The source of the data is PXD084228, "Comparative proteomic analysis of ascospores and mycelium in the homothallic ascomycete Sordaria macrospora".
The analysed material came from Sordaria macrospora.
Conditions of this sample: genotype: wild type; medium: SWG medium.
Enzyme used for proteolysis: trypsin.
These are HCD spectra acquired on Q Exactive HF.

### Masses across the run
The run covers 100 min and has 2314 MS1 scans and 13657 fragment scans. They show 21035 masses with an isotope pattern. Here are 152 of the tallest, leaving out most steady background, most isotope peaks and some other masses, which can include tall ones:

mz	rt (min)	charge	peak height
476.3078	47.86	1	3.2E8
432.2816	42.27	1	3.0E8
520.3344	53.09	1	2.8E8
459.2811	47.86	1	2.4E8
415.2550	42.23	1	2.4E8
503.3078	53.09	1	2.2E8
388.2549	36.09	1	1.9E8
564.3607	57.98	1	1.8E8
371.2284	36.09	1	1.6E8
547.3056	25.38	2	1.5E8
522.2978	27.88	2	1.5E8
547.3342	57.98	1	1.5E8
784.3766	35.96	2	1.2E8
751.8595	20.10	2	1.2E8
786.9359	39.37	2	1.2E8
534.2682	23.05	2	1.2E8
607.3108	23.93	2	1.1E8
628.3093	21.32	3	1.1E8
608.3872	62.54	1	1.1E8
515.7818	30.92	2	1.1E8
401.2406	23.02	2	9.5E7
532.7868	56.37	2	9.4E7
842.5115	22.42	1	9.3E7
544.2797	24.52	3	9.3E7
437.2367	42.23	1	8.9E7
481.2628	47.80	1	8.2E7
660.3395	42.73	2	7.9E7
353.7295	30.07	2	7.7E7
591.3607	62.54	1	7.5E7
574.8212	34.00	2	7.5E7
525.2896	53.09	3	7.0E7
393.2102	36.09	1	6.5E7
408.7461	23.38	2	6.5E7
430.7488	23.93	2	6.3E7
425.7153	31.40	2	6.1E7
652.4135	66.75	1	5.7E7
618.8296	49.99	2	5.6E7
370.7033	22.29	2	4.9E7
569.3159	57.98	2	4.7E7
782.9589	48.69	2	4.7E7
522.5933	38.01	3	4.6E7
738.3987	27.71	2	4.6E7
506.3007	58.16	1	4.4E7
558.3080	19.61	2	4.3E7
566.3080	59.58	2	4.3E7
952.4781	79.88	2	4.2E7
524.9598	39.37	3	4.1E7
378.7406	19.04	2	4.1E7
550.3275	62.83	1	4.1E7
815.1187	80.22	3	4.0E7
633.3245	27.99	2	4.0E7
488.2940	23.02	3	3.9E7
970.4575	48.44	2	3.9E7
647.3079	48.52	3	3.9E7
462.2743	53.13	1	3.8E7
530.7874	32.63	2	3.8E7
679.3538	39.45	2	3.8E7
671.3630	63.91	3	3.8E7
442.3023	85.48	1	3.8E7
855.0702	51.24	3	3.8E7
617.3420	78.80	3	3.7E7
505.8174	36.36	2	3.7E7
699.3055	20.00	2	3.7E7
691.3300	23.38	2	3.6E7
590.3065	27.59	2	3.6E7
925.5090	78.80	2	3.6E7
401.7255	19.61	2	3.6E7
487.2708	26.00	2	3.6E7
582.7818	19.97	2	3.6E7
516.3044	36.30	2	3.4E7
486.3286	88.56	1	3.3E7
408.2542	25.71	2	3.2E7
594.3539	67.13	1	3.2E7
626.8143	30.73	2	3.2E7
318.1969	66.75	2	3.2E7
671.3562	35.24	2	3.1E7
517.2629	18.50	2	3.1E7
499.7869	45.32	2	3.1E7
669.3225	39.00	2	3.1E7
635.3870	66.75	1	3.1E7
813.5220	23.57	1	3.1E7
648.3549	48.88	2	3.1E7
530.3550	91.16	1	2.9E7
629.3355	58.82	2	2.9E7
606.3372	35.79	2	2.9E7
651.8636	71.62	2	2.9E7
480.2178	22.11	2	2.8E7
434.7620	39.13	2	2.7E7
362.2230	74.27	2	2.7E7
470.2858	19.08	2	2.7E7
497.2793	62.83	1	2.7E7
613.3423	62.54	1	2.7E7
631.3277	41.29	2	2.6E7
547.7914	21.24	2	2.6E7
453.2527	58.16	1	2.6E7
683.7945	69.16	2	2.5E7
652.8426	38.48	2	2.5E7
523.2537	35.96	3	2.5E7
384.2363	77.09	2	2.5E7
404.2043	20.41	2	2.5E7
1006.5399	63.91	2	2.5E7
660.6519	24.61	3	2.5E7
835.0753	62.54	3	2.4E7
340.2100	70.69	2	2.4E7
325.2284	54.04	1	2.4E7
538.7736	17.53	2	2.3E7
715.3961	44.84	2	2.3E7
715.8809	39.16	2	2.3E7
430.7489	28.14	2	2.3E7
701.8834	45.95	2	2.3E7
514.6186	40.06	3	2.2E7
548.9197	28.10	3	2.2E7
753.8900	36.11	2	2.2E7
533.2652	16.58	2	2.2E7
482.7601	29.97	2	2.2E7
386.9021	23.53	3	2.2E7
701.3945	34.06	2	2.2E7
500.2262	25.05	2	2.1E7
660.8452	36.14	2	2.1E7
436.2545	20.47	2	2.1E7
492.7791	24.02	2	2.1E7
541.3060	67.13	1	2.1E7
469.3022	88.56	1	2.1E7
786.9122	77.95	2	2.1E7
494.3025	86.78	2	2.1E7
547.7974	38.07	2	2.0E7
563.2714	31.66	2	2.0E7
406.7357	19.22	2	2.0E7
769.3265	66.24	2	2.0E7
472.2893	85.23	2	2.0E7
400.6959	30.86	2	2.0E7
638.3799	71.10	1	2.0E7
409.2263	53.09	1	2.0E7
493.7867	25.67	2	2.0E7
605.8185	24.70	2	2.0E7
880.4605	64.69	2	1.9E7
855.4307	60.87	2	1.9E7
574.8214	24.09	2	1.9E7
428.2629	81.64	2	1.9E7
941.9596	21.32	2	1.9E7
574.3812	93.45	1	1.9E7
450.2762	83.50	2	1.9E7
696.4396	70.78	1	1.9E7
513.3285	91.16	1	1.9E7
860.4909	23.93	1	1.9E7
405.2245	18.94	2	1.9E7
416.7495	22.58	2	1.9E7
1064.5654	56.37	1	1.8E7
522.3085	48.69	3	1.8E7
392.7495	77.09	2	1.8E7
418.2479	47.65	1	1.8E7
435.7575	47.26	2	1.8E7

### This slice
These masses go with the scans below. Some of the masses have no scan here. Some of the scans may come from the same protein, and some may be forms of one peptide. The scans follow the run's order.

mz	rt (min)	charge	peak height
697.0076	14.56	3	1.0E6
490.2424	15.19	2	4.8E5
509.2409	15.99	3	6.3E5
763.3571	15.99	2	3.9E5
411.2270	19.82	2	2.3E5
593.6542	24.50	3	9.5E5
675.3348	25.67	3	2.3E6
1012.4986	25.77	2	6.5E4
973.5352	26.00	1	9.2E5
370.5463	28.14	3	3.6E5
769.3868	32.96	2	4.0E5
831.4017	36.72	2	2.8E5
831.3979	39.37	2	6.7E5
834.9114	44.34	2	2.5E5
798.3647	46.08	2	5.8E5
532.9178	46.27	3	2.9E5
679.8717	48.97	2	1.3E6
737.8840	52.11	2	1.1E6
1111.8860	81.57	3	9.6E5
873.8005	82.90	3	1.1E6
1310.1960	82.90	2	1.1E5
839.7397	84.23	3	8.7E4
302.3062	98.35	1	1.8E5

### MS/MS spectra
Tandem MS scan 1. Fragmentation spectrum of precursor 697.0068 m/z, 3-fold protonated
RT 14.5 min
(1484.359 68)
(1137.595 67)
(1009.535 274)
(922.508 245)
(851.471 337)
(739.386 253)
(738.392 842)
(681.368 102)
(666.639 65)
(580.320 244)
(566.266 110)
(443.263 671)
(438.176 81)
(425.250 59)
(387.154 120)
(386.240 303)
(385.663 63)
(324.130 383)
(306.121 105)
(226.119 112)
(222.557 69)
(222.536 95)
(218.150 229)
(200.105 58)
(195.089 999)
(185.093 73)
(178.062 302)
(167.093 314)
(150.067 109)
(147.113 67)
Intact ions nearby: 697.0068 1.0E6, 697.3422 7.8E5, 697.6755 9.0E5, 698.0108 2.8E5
Interpreted peaks:
147.11 → y1
218.15 → y2
386.24 → y4
443.26 → y5
580.32 → y6
681.37 → y7
738.39 → y8
851.47 → y9
922.51 → y10
1009.54 → y11
1137.60 → y13
195.09 → b2
324.13 → b3
438.18 → b4
566.27 → b5
306.12 → b3-H2O
167.09 → a2
185.09 → PS internal
226.12 → GPA internal
387.15 → PSSD internal
Peptide call: GHENKPSSDGASALGTHGPAAK
Estimated probability: 99%
Could also be: none
Source protein: aromatic-amino-acid transaminase (SMACR_04612, A0A8S9A1H6)

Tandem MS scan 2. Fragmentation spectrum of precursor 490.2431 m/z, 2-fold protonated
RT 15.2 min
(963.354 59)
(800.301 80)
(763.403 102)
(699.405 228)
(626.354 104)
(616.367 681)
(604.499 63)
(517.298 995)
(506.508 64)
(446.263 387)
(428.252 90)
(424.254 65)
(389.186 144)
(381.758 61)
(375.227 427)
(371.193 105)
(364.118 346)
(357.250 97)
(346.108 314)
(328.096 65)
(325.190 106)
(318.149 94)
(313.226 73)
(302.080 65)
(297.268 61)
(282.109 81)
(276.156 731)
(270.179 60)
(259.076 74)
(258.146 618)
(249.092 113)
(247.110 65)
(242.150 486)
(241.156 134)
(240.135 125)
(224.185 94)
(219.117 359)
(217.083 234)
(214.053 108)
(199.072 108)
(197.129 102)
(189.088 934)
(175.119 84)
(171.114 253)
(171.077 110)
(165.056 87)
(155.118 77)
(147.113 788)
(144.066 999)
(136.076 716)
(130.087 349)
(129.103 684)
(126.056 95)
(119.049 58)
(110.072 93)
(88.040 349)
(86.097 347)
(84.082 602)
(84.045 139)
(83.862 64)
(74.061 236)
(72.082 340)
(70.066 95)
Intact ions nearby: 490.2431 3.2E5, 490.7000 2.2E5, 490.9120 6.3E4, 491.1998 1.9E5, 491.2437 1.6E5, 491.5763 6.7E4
Interpreted peaks:
147.11 → y1
276.16 → y2
375.23 → y3
446.26 → y4
517.30 → y5
616.37 → y6
763.40 → y7
217.08 → b2
364.12 → b3
129.10 → y1-H2O
130.09 → y1-NH3
258.15 → y2-H2O
428.25 → y4-H2O
699.41 → y7-CH4SO
199.07 → b2-H2O
346.11 → b3-H2O
88.04 → a1
189.09 → a2
171.11 → VA internal
219.12 → M[Oxidation]V-CO internal
242.15 → VAA internal
247.11 → M[Oxidation]V internal
249.09 → TM[Oxidation] internal
318.15 → M[Oxidation]VA internal
371.19 → AAVE internal
389.19 → M[Oxidation]VAA internal
72.08 → immonium V
74.06 → immonium T
84.05 → immonium E-H2O
84.08 → immonium K-NH3
Peptide call: DTM[Oxidation]VAAVEK
Estimated probability: 99%
Could also be: none
Source protein: aromatic-amino-acid transaminase (SMACR_04612, A0A8S9A1H6)

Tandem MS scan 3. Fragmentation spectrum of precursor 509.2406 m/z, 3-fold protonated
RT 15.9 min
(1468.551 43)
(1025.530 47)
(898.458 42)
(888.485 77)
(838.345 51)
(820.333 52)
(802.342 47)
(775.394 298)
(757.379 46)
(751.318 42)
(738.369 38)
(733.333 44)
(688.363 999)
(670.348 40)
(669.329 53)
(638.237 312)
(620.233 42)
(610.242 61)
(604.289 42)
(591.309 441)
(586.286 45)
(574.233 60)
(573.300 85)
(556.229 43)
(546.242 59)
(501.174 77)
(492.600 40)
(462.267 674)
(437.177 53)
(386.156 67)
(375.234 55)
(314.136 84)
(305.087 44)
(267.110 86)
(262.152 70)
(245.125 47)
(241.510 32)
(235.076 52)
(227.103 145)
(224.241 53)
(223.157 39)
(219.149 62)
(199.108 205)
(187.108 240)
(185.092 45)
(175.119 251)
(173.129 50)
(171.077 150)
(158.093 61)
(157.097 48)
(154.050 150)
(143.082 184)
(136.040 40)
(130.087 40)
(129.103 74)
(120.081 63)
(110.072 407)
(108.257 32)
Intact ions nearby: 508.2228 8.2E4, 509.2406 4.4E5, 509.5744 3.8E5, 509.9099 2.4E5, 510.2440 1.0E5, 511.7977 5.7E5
Interpreted peaks:
175.12 → y1
262.15 → y2
375.23 → y3
462.27 → y4
591.31 → y5
688.36 → y6
775.39 → y7
888.49 → y8
1025.53 → y9
235.08 → b2
501.17 → b4
638.24 → b5
751.32 → b6
838.35 → b7
158.09 → y1-NH3
245.13 → y2-NH3
573.30 → y5-H2O
670.35 → y6-H2O
757.38 → y7-H2O
171.08 → b2-CH4SO
437.18 → b4-CH4SO
574.23 → b5-CH4SO
620.23 → b5-H2O
820.33 → b7-H2O
610.24 → a5
157.10 → SP-CO internal
185.09 → SP internal
199.11 → PE-CO internal
227.10 → PE internal
267.11 → EH internal
314.14 → SPE internal
110.07 → immonium H
Peptide call: SM[Oxidation]EHHLSPESLSR
Estimated probability: 99%
Could also be: none
Source protein: aromatic-amino-acid transaminase (SMACR_04612, A0A8S9A1H6)

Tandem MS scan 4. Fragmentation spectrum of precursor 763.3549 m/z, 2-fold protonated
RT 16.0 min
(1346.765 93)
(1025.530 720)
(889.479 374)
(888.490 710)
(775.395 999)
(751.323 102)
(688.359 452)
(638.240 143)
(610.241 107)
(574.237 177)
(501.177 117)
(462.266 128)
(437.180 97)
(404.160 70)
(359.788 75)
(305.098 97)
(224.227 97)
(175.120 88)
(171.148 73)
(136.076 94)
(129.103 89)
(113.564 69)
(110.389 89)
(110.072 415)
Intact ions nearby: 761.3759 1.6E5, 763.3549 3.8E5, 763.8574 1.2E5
The same neutral mass as scan 3, in a different charge state and at about the same time. Shared peaks include scan 3's b5, b6, y1, y4, y6, y7, y8 and y9.
Interpreted peaks:
175.12 → y1
462.27 → y4
688.36 → y6
775.40 → y7
888.49 → y8
1025.53 → y9
501.18 → b4
638.24 → b5
751.32 → b6
437.18 → b4-CH4SO
574.24 → b5-CH4SO
610.24 → a5
110.07 → immonium H
Peptide call: SM[Oxidation]EHHLSPESLSR
Estimated probability: 99%
Could also be: none
Source protein: aromatic-amino-acid transaminase (SMACR_04612, A0A8S9A1H6)

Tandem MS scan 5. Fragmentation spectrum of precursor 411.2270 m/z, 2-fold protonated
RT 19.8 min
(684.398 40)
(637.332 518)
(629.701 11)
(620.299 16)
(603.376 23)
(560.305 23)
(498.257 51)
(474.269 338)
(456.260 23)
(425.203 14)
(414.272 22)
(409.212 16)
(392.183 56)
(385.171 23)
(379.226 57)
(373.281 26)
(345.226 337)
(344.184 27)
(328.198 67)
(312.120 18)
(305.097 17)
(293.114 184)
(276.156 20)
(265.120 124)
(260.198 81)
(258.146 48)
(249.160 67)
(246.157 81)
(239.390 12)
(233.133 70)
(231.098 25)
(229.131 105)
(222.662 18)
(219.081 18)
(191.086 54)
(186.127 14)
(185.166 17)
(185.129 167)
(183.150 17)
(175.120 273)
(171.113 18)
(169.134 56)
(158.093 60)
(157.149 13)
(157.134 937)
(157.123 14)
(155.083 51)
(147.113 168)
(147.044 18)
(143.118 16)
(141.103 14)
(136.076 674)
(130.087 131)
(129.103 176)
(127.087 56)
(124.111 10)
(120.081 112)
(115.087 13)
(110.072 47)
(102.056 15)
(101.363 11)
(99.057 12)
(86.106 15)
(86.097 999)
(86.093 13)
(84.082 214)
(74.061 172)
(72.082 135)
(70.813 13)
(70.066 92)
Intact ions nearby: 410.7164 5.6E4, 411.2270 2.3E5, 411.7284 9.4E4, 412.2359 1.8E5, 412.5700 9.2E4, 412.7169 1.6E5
Interpreted peaks:
175.12 → y1
246.16 → y2
345.23 → y3
474.27 → y4
637.33 → y5
185.13 → b2
158.09 → y1-NH3
229.13 → y2-NH3
328.20 → y3-NH3
456.26 → y4-H2O
157.13 → a2
143.12 → VA-CO internal
171.11 → VA internal
265.12 → YE-CO internal
293.11 → YE internal
392.18 → YEV internal
72.08 → immonium V
86.10 → immonium L/I
102.06 → immonium E
136.08 → immonium Y
Peptide call: ALYEVAR
Estimated probability: 90%
Could also be: none
Source protein: aromatic-amino-acid transaminase (SMACR_04612, A0A8S9A1H6)

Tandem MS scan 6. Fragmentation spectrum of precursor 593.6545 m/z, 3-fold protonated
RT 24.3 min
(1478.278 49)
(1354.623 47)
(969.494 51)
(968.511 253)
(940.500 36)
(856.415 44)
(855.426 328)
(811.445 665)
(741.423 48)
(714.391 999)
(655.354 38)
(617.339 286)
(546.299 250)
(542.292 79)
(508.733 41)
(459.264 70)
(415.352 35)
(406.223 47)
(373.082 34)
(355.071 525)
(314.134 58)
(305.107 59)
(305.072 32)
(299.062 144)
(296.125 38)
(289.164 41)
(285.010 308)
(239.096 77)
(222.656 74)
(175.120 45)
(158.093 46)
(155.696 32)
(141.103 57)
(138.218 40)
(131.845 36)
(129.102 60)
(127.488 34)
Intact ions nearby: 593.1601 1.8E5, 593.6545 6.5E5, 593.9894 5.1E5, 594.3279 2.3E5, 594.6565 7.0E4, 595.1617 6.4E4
Interpreted peaks:
175.12 → y1
289.16 → y3
459.26 → y5
546.30 → y6
617.34 → y7
714.39 → y8
811.45 → y9
406.22 → y9^2
542.29 → b5
855.43 → b8
968.51 → b9
158.09 → y1-NH3
296.13 → PSE-H2O internal
314.13 → PSE internal
Peptide call: LKDANPSEIPPASGLGGR
Estimated probability: 99%
Could also be: none
Source protein: aromatic-amino-acid transaminase (SMACR_04612, A0A8S9A1H6)

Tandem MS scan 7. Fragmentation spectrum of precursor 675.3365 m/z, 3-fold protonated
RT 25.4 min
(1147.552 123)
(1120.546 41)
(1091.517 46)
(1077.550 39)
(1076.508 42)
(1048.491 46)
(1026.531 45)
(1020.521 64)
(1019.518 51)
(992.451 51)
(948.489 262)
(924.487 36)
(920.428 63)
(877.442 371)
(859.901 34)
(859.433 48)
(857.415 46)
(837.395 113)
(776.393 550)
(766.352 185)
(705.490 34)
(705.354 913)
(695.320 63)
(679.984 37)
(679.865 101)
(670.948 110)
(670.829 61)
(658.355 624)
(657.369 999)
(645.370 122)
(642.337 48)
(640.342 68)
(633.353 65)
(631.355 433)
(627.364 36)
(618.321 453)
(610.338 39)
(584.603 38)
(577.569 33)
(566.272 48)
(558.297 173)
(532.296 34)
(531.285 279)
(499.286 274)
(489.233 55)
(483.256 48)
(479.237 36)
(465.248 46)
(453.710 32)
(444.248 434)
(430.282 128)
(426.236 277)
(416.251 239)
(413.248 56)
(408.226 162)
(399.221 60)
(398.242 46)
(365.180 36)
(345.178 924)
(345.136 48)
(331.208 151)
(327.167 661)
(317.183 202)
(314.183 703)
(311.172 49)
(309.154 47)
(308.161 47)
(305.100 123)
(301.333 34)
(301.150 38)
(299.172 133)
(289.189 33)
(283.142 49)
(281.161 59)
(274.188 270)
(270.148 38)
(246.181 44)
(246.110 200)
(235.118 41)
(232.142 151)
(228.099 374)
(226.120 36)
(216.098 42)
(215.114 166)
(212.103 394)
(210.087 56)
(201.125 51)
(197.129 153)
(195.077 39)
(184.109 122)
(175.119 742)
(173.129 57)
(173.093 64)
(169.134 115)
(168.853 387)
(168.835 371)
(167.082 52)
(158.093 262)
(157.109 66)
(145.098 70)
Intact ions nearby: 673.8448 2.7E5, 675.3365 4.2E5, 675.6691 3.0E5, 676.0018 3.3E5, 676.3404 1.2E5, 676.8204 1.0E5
Interpreted peaks:
175.12 → y1
274.19 → y2
531.29 → y5
618.32 → y6
705.35 → y7
776.39 → y8
877.44 → y9
1019.52 → y11
857.42 → y17^2
197.13 → b2
311.17 → b3
408.23 → b4
642.34 → b6
1076.51 → b10
1147.55 → b11
157.11 → y1-H2O
158.09 → y1-NH3
301.15 → y6-NH3^2
859.43 → y9-H2O
566.27 → y12-NH3^2
695.32 → b14-NH3^2
169.13 → a2
216.10 → SGA internal
228.10 → ASS-H2O internal
246.11 → ASS internal
309.15 → PNP internal
1020.52 → y11 M+1
Peptide call: VPNPPHFSEAATASSGAEVR
Estimated probability: 99%
Could also be: none
Source protein: aromatic-amino-acid transaminase (SMACR_04612, A0A8S9A1H6)

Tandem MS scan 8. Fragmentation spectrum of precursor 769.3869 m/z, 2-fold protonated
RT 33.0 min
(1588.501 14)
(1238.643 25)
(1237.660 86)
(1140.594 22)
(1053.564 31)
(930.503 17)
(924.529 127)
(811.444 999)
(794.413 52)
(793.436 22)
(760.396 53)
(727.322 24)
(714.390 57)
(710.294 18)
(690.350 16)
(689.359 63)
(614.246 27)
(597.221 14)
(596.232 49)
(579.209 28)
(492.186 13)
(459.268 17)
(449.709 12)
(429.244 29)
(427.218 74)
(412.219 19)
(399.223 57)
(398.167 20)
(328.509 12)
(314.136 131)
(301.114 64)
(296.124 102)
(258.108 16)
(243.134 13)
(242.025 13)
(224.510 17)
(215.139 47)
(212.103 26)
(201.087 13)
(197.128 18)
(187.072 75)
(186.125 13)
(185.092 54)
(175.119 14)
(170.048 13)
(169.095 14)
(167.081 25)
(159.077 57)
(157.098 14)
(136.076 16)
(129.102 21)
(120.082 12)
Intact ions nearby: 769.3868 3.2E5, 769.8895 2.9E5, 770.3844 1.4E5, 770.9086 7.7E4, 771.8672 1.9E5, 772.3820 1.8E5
Compared with scan 6, this peptide measures about 241.18 Da lighter. Shared peaks include scan 6's y1, y5, y8 and y9. Moved by the same mass: scan 6's b5 to 301.11 (b3 here), b8 to 614.25 (b6 here), b9 to 727.32 (b7 here).
Interpreted peaks:
175.12 → y1
459.27 → y5
714.39 → y8
811.44 → y9
924.53 → y10
1053.56 → y11
1140.59 → y12
1237.66 → y13
187.07 → b2
301.11 → b3
398.17 → b4
614.25 → b6
727.32 → b7
793.44 → y9-H2O
794.41 → y9-NH3
596.23 → b6-H2O
597.22 → b6-NH3
710.29 → b7-NH3
159.08 → a2
157.10 → PS-CO internal
167.08 → PS-H2O internal
185.09 → PS internal
212.10 → NP internal
215.14 → EI-CO internal
243.13 → EI internal
296.12 → PSE-H2O internal
314.14 → PSE internal
427.22 → PSEI internal
Peptide call: DANPSEIPPASGLGGR
Estimated probability: 99%
Could also be: none
Source protein: aromatic-amino-acid transaminase (SMACR_04612, A0A8S9A1H6)

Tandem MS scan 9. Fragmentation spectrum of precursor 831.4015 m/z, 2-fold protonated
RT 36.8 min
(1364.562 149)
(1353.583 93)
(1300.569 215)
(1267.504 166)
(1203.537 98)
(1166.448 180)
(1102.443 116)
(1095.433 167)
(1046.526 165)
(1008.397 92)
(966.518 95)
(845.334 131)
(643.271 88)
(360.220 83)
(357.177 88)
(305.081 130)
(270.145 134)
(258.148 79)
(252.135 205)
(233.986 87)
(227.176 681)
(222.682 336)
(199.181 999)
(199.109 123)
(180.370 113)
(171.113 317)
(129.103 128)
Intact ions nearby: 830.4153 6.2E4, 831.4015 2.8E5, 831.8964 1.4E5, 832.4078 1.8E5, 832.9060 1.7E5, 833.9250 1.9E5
Interpreted peaks:
643.27 → y5
845.33 → y7
1008.40 → y8
1095.43 → y9
1166.45 → y10
1267.50 → y11
1364.56 → y12
227.18 → b2
129.10 → y1-H2O
1300.57 → y12-CH4SO
1203.54 → b12-H2O
199.18 → a2
171.11 → PT-CO internal
199.11 → PT internal
252.14 → APT-H2O internal
270.15 → APT internal
357.18 → PTAS internal
Peptide call: LIAPTASYSDSDM[Oxidation]FK
Estimated probability: 90%
Could also be: none
Source protein: aromatic-amino-acid transaminase (SMACR_04612, A0A8S9A1H6)

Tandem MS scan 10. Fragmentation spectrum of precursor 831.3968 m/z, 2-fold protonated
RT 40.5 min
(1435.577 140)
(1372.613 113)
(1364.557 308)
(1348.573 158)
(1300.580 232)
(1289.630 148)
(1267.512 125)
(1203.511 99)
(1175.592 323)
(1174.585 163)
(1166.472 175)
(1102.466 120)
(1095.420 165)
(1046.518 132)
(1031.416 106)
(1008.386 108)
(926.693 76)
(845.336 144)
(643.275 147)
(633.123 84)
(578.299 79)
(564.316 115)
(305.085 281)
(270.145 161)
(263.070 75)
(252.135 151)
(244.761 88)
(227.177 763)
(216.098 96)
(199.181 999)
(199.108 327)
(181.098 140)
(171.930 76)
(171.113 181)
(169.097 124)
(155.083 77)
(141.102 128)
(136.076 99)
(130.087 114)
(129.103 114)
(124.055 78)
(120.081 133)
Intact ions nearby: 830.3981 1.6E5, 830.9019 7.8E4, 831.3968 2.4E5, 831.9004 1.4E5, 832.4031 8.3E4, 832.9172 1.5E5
Same precursor as scan 9, but 4 min later. Recurring here: that scan's b2, y5, y7, y8, y9, y10, y11 and y12.
Interpreted peaks:
643.28 → y5
845.34 → y7
1008.39 → y8
1095.42 → y9
1166.47 → y10
1267.51 → y11
1364.56 → y12
1435.58 → y13
227.18 → b2
129.10 → y1-H2O
130.09 → y1-NH3
1102.47 → y10-CH4SO
1203.51 → y11-CH4SO
199.18 → a2
141.10 → AP-CO internal
169.10 → AP internal
171.11 → PT-CO internal
181.10 → PT-H2O internal
199.11 → PT internal
252.14 → APT-H2O internal
263.07 → DM[Oxidation] internal
270.15 → APT internal
120.08 → immonium F
136.08 → immonium Y
Peptide call: LIAPTASYSDSDM[Oxidation]FK
Estimated probability: 99%
Could also be: none
Source protein: aromatic-amino-acid transaminase (SMACR_04612, A0A8S9A1H6)

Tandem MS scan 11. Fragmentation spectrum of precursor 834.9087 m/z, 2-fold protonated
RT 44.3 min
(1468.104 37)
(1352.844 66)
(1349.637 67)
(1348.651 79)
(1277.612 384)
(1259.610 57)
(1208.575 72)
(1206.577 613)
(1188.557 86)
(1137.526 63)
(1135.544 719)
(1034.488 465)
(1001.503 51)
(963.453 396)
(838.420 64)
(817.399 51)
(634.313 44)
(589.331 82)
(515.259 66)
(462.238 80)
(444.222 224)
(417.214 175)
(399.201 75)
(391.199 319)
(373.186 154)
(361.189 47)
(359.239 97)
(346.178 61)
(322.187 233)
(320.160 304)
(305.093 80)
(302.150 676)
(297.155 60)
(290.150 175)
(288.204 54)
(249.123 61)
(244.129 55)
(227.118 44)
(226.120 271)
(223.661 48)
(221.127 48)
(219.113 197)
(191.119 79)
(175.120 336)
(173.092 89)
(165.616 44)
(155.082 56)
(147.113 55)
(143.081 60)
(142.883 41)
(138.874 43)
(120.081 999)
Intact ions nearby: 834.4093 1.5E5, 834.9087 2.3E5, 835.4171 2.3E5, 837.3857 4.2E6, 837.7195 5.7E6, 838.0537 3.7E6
Interpreted peaks:
175.12 → y1
288.20 → y2
359.24 → y3
589.33 → y5
963.45 → y8
1034.49 → y9
1135.54 → y10
1206.58 → y11
1277.61 → y12
1348.65 → y13
173.09 → b2
320.16 → b3
391.20 → b4
462.24 → b5
634.31 → b7
817.40 → y7-NH3
1188.56 → y11-H2O
1259.61 → y12-H2O
155.08 → b2-H2O
302.15 → b3-H2O
373.19 → b4-H2O
444.22 → b5-H2O
515.26 → b6-H2O
143.08 → AA internal
191.12 → FA-CO internal
219.11 → FA internal
221.13 → TF-CO internal
226.12 → AAT-H2O internal
244.13 → AAT internal
249.12 → TF internal
290.15 → FAA internal
361.19 → FAAA internal
120.08 → immonium F
Peptide call: ATFAAATAENMTEAIR picked at isotope +1
Estimated probability: 99%
Could also be: none
Source protein: aromatic-amino-acid transaminase (SMACR_04612, A0A8S9A1H6)

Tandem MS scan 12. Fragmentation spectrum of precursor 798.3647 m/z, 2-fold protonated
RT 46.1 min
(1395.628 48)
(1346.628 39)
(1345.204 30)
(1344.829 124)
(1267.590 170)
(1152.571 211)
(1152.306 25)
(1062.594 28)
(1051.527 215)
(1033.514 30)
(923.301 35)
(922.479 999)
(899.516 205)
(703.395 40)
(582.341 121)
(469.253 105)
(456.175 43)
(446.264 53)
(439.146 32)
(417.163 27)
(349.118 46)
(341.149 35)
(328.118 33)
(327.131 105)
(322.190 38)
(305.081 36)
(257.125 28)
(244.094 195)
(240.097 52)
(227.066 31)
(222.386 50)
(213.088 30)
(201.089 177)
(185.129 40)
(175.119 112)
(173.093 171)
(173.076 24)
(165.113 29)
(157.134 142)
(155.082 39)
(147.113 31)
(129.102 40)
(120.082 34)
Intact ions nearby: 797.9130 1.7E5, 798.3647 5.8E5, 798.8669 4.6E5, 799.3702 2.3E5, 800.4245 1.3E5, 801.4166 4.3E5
Interpreted peaks:
175.12 → y1
322.19 → y2
469.25 → y3
582.34 → y4
922.48 → y7
1051.53 → y8
1152.57 → y9
1267.59 → y10
1395.63 → y11
201.09 → b2
1033.51 → y8-H2O
173.09 → a2
244.09 → QD internal
341.15 → EPN internal
120.08 → immonium F
Peptide call: AEQDTEPNELFFR
Estimated probability: 90%
Could also be: none
Source protein: aromatic-amino-acid transaminase (SMACR_04612, A0A8S9A1H6)

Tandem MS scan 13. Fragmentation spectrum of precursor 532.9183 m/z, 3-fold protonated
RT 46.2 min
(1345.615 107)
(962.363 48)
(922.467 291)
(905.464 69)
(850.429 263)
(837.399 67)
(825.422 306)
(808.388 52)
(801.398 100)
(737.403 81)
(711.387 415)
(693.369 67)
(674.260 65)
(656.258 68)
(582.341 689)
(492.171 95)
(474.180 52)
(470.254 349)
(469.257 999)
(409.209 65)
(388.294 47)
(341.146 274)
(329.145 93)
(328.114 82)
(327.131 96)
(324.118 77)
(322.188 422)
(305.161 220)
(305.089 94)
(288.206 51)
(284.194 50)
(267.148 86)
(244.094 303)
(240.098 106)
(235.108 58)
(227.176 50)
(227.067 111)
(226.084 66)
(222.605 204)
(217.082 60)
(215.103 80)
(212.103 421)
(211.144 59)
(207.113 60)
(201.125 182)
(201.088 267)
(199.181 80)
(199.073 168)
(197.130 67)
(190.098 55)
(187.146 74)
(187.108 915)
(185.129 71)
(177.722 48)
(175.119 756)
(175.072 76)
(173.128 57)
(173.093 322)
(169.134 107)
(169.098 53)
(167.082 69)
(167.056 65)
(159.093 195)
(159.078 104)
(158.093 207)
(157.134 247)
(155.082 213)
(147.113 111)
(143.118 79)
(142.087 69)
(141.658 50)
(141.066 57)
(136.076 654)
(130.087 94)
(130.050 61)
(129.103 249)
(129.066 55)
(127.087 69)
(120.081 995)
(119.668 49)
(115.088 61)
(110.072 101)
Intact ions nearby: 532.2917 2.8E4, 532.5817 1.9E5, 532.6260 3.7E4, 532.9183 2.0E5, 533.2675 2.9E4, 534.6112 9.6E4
Interpreted peaks:
175.12 → y1
322.19 → y2
469.26 → y3
582.34 → y4
711.39 → y5
825.42 → y6
201.09 → b2
329.15 → b3
674.26 → b6
158.09 → y1-NH3
305.16 → y2-NH3
693.37 → y5-H2O
656.26 → b6-H2O
173.09 → a2
199.07 → DT-H2O internal
212.10 → PN internal
217.08 → DT internal
244.09 → QD internal
341.15 → EPN internal
120.08 → immonium F
Peptide call: AEQDTEPNELFFR picked at isotope +1
Estimated probability: 99%
Could also be: none
Source protein: aromatic-amino-acid transaminase (SMACR_04612, A0A8S9A1H6)

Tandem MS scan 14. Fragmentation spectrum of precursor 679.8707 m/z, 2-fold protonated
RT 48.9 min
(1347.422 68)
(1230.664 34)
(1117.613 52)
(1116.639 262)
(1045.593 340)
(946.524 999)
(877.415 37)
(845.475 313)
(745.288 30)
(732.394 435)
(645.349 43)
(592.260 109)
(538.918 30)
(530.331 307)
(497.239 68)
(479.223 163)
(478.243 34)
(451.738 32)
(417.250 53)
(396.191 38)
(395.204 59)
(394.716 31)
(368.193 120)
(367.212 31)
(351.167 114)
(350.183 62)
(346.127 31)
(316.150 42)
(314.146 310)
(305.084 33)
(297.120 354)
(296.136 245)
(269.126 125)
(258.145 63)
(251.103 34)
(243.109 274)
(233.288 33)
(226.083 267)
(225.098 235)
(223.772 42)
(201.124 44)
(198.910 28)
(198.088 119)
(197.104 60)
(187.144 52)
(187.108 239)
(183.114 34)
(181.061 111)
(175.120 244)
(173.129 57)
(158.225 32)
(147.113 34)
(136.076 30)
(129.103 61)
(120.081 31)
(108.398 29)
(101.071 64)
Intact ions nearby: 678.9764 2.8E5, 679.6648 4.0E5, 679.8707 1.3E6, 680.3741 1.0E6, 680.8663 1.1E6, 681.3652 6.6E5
Interpreted peaks:
175.12 → y1
417.25 → y3
530.33 → y4
645.35 → y5
732.39 → y6
845.48 → y7
946.52 → y8
1045.59 → y9
1116.64 → y10
1230.66 → y11
243.11 → b2
314.15 → b3
225.10 → b2-H2O
226.08 → b2-NH3
296.14 → b3-H2O
297.12 → b3-NH3
395.20 → b4-H2O
396.19 → b4-NH3
497.24 → b5-NH3
101.07 → a1
173.13 → VT-CO internal
183.11 → VT-H2O internal
201.12 → VT internal
316.15 → ISD internal
Peptide call: QNAVTISDILER
Estimated probability: 99%
Could also be: none
Source protein: aromatic-amino-acid transaminase (SMACR_04612, A0A8S9A1H6)

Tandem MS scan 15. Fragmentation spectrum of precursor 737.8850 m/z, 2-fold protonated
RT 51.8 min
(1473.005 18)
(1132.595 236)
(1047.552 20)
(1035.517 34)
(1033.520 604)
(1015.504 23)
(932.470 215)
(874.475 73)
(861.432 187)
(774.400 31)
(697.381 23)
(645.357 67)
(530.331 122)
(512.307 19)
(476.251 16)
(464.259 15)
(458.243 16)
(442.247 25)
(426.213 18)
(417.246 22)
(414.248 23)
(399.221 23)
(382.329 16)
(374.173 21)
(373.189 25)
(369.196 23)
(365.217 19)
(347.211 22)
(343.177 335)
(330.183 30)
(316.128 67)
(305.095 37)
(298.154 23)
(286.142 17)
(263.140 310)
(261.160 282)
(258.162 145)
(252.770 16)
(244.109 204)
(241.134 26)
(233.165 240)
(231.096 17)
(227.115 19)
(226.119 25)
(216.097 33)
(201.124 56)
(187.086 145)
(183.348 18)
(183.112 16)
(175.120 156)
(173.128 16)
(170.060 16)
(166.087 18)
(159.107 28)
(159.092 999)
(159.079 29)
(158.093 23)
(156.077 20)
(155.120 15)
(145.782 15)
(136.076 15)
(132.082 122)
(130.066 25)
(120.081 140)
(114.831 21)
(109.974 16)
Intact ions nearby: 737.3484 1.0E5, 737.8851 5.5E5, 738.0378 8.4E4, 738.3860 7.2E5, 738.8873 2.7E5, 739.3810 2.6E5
Interpreted peaks:
175.12 → y1
417.25 → y3
530.33 → y4
645.36 → y5
774.40 → y6
861.43 → y7
932.47 → y8
1033.52 → y9
1132.60 → y10
343.18 → b3
442.25 → b4
158.09 → y1-NH3
1015.50 → y9-H2O
414.25 → a4
173.13 → VT-CO internal
183.11 → VT-H2O internal
201.12 → VT internal
244.11 → GW internal
458.24 → WVTA internal
159.09 → immonium W
Peptide call: VGWVTASEDIIER
Estimated probability: 99%
Could also be: none
Source protein: aromatic-amino-acid transaminase (SMACR_04612, A0A8S9A1H6)

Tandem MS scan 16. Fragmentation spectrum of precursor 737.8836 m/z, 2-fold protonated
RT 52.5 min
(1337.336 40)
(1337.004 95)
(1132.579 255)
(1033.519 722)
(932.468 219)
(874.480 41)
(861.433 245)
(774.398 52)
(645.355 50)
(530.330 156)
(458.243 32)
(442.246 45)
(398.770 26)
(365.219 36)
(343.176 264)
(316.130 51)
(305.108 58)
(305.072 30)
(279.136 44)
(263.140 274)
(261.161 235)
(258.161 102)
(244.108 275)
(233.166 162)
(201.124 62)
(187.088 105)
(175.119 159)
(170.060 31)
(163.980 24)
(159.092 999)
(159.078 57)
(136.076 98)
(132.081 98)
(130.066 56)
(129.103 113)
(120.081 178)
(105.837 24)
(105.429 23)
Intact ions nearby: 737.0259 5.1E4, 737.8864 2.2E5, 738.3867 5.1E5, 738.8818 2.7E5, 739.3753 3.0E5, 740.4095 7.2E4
The same precursor as scan 15. Shared peaks include that scan's y1, y4, y5, y6, y7, y8, y9 and y10.
Interpreted peaks:
175.12 → y1
530.33 → y4
645.36 → y5
774.40 → y6
861.43 → y7
932.47 → y8
1033.52 → y9
1132.58 → y10
343.18 → b3
442.25 → b4
129.10 → a2
159.08 → AS internal
201.12 → VT internal
244.11 → GW internal
458.24 → WVTA internal
159.09 → immonium W
Peptide call: VGWVTASEDIIER
Estimated probability: 99%
Could also be: none
Source protein: aromatic-amino-acid transaminase (SMACR_04612, A0A8S9A1H6)

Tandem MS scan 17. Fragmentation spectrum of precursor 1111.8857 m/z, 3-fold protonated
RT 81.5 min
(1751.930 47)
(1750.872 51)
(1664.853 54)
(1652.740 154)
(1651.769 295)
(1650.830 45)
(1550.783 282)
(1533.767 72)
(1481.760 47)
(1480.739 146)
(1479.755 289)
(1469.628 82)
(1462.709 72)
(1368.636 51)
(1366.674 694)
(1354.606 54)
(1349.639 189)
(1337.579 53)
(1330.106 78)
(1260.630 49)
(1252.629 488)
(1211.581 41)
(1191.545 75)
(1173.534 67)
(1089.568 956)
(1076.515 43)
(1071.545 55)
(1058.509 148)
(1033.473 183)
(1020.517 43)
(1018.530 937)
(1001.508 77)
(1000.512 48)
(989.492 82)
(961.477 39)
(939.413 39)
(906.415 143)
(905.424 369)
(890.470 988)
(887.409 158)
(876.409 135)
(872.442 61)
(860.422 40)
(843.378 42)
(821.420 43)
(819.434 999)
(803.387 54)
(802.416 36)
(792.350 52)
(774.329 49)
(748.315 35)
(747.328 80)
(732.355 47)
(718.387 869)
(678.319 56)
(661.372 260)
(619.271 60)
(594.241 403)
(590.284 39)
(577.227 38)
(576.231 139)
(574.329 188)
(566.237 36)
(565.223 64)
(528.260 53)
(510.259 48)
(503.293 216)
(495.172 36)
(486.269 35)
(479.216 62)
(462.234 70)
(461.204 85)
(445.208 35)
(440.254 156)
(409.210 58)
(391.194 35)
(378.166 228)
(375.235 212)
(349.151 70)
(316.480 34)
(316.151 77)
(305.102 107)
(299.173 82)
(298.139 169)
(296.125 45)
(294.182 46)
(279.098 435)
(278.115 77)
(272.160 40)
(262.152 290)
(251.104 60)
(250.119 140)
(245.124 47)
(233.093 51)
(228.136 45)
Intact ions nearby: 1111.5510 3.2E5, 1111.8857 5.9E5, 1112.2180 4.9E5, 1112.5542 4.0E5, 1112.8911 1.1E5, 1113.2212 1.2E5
Interpreted peaks:
262.15 → y2
375.24 → y3
503.29 → y4
574.33 → y5
661.37 → y6
718.39 → y7
819.43 → y8
890.47 → y9
1018.53 → y10
1089.57 → y11
1252.63 → y12
1366.67 → y13
1479.76 → y14
1550.78 → y15
1071.55 → y20^2
279.10 → b2
378.17 → b3
479.22 → b4
594.24 → b5
792.35 → b7
905.42 → b8
1033.47 → b9
1191.55 → b11
1354.61 → b12
1469.63 → b13
245.12 → y2-NH3
486.27 → y4-NH3
802.42 → y8-NH3
1000.51 → y10-H2O
1001.51 → y10-NH3
1349.64 → y13-NH3
1533.77 → y15-NH3
461.20 → b4-H2O
576.23 → b5-H2O
774.33 → b7-H2O
887.41 → b8-H2O
1173.53 → b11-H2O
1337.58 → b12-NH3
1651.77 → b15-H2O
1652.74 → b15-NH3
251.10 → a2
228.14 → LN internal
250.12 → NY-CO internal
272.16 → SIA internal
278.12 → NY internal
298.14 → DVT-H2O internal
299.17 → IQG internal
316.15 → DVT internal
349.15 → NYA internal
440.25 → PTIQ internal
462.23 → ALNY internal
Peptide call: YDVTDPTIQGTYDLSIALNYAQATGSAQLSR picked at isotope +1
Estimated probability: 99%
Could also be: none
Source protein: aromatic-amino-acid transaminase (SMACR_04612, A0A8S9A1H6)

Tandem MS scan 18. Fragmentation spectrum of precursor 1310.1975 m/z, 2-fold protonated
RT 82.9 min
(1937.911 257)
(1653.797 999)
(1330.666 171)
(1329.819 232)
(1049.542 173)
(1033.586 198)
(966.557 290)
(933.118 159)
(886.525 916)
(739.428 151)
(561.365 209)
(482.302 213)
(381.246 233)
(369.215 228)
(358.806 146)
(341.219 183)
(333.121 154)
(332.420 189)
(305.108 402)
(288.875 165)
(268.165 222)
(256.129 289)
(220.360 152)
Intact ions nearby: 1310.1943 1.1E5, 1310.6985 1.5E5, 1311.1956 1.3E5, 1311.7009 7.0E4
Interpreted peaks:
561.37 → y5
886.53 → y8
1033.59 → y9
1653.80 → y14
256.13 → b3
369.22 → b4
482.30 → b5
739.43 → b8
966.56 → b11
341.22 → a4
268.17 → PGL internal
Peptide call: TPGLISLGGGLPC[Carbamidomethyl]AEYFPIDSITLK
Estimated probability: 90%
Could also be: none
Source protein: aromatic-amino-acid transaminase (SMACR_04612, A0A8S9A1H6)

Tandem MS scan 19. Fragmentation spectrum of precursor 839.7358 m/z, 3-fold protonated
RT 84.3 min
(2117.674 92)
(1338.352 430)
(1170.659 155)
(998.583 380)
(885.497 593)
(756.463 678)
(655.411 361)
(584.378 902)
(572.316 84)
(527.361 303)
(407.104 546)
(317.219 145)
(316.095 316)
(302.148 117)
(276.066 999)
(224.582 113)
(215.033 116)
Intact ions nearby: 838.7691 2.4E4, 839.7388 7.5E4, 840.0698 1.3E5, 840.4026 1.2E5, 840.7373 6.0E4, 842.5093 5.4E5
Interpreted peaks:
317.22 → y3
527.36 → y5
584.38 → y6
655.41 → y7
756.46 → y8
885.50 → y9
998.58 → y10
1170.66 → y12
276.07 → b2
407.10 → b3
Peptide call: DC[Carbamidomethyl]MLTEEYSFATALETAGPLGIK
Estimated probability: 90%
Could also be: none
Source protein: aromatic-amino-acid transaminase (SMACR_04612, A0A8S9A1H6)

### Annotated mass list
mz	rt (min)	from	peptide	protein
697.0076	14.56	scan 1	GHENKPSSDGASALGTHGPAAK	aromatic-amino-acid transaminase (A0A8S9A1H6)
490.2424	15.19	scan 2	DTM[Oxidation]VAAVEK	aromatic-amino-acid transaminase (A0A8S9A1H6)
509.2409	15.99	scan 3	SM[Oxidation]EHHLSPESLSR	aromatic-amino-acid transaminase (A0A8S9A1H6)
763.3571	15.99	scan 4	SM[Oxidation]EHHLSPESLSR	aromatic-amino-acid transaminase (A0A8S9A1H6)
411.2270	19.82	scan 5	ALYEVAR	aromatic-amino-acid transaminase (A0A8S9A1H6)
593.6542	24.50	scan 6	LKDANPSEIPPASGLGGR	aromatic-amino-acid transaminase (A0A8S9A1H6)
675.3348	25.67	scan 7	VPNPPHFSEAATASSGAEVR	aromatic-amino-acid transaminase (A0A8S9A1H6)
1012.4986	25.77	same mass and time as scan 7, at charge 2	VPNPPHFSEAATASSGAEVR	aromatic-amino-acid transaminase (A0A8S9A1H6)
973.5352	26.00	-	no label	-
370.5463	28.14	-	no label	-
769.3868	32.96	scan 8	DANPSEIPPASGLGGR	aromatic-amino-acid transaminase (A0A8S9A1H6)
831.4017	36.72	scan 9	LIAPTASYSDSDM[Oxidation]FK	aromatic-amino-acid transaminase (A0A8S9A1H6)
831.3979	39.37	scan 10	LIAPTASYSDSDM[Oxidation]FK	aromatic-amino-acid transaminase (A0A8S9A1H6)
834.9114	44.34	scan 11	ATFAAATAENMTEAIR picked at isotope +1	aromatic-amino-acid transaminase (A0A8S9A1H6)
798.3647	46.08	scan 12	AEQDTEPNELFFR	aromatic-amino-acid transaminase (A0A8S9A1H6)
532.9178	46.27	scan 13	AEQDTEPNELFFR picked at isotope +1	aromatic-amino-acid transaminase (A0A8S9A1H6)
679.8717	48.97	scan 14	QNAVTISDILER	aromatic-amino-acid transaminase (A0A8S9A1H6)
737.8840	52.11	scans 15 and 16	VGWVTASEDIIER	aromatic-amino-acid transaminase (A0A8S9A1H6)
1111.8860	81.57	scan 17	YDVTDPTIQGTYDLSIALNYAQATGSAQLSR picked at isotope +1	aromatic-amino-acid transaminase (A0A8S9A1H6)
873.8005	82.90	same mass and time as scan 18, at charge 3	TPGLISLGGGLPC[Carbamidomethyl]AEYFPIDSITLK	aromatic-amino-acid transaminase (A0A8S9A1H6)
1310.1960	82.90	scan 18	TPGLISLGGGLPC[Carbamidomethyl]AEYFPIDSITLK	aromatic-amino-acid transaminase (A0A8S9A1H6)
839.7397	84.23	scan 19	DC[Carbamidomethyl]MLTEEYSFATALETAGPLGIK	aromatic-amino-acid transaminase (A0A8S9A1H6)
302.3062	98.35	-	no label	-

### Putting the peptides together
- Scans 1, 2, 3, 4, 5, 6, 7, 8, 9, 10, 11, 12, 13, 14, 15, 16, 17, 18 and 19: 15 peptides of aromatic-amino-acid transaminase (SMACR_04612, A0A8S9A1H6). These scans cover residues 11-62, 69-83, 94-106, 120-164, 168-198, 242-264, 313-319, 387-399, 448-456 and 518-546 of its 558 residues.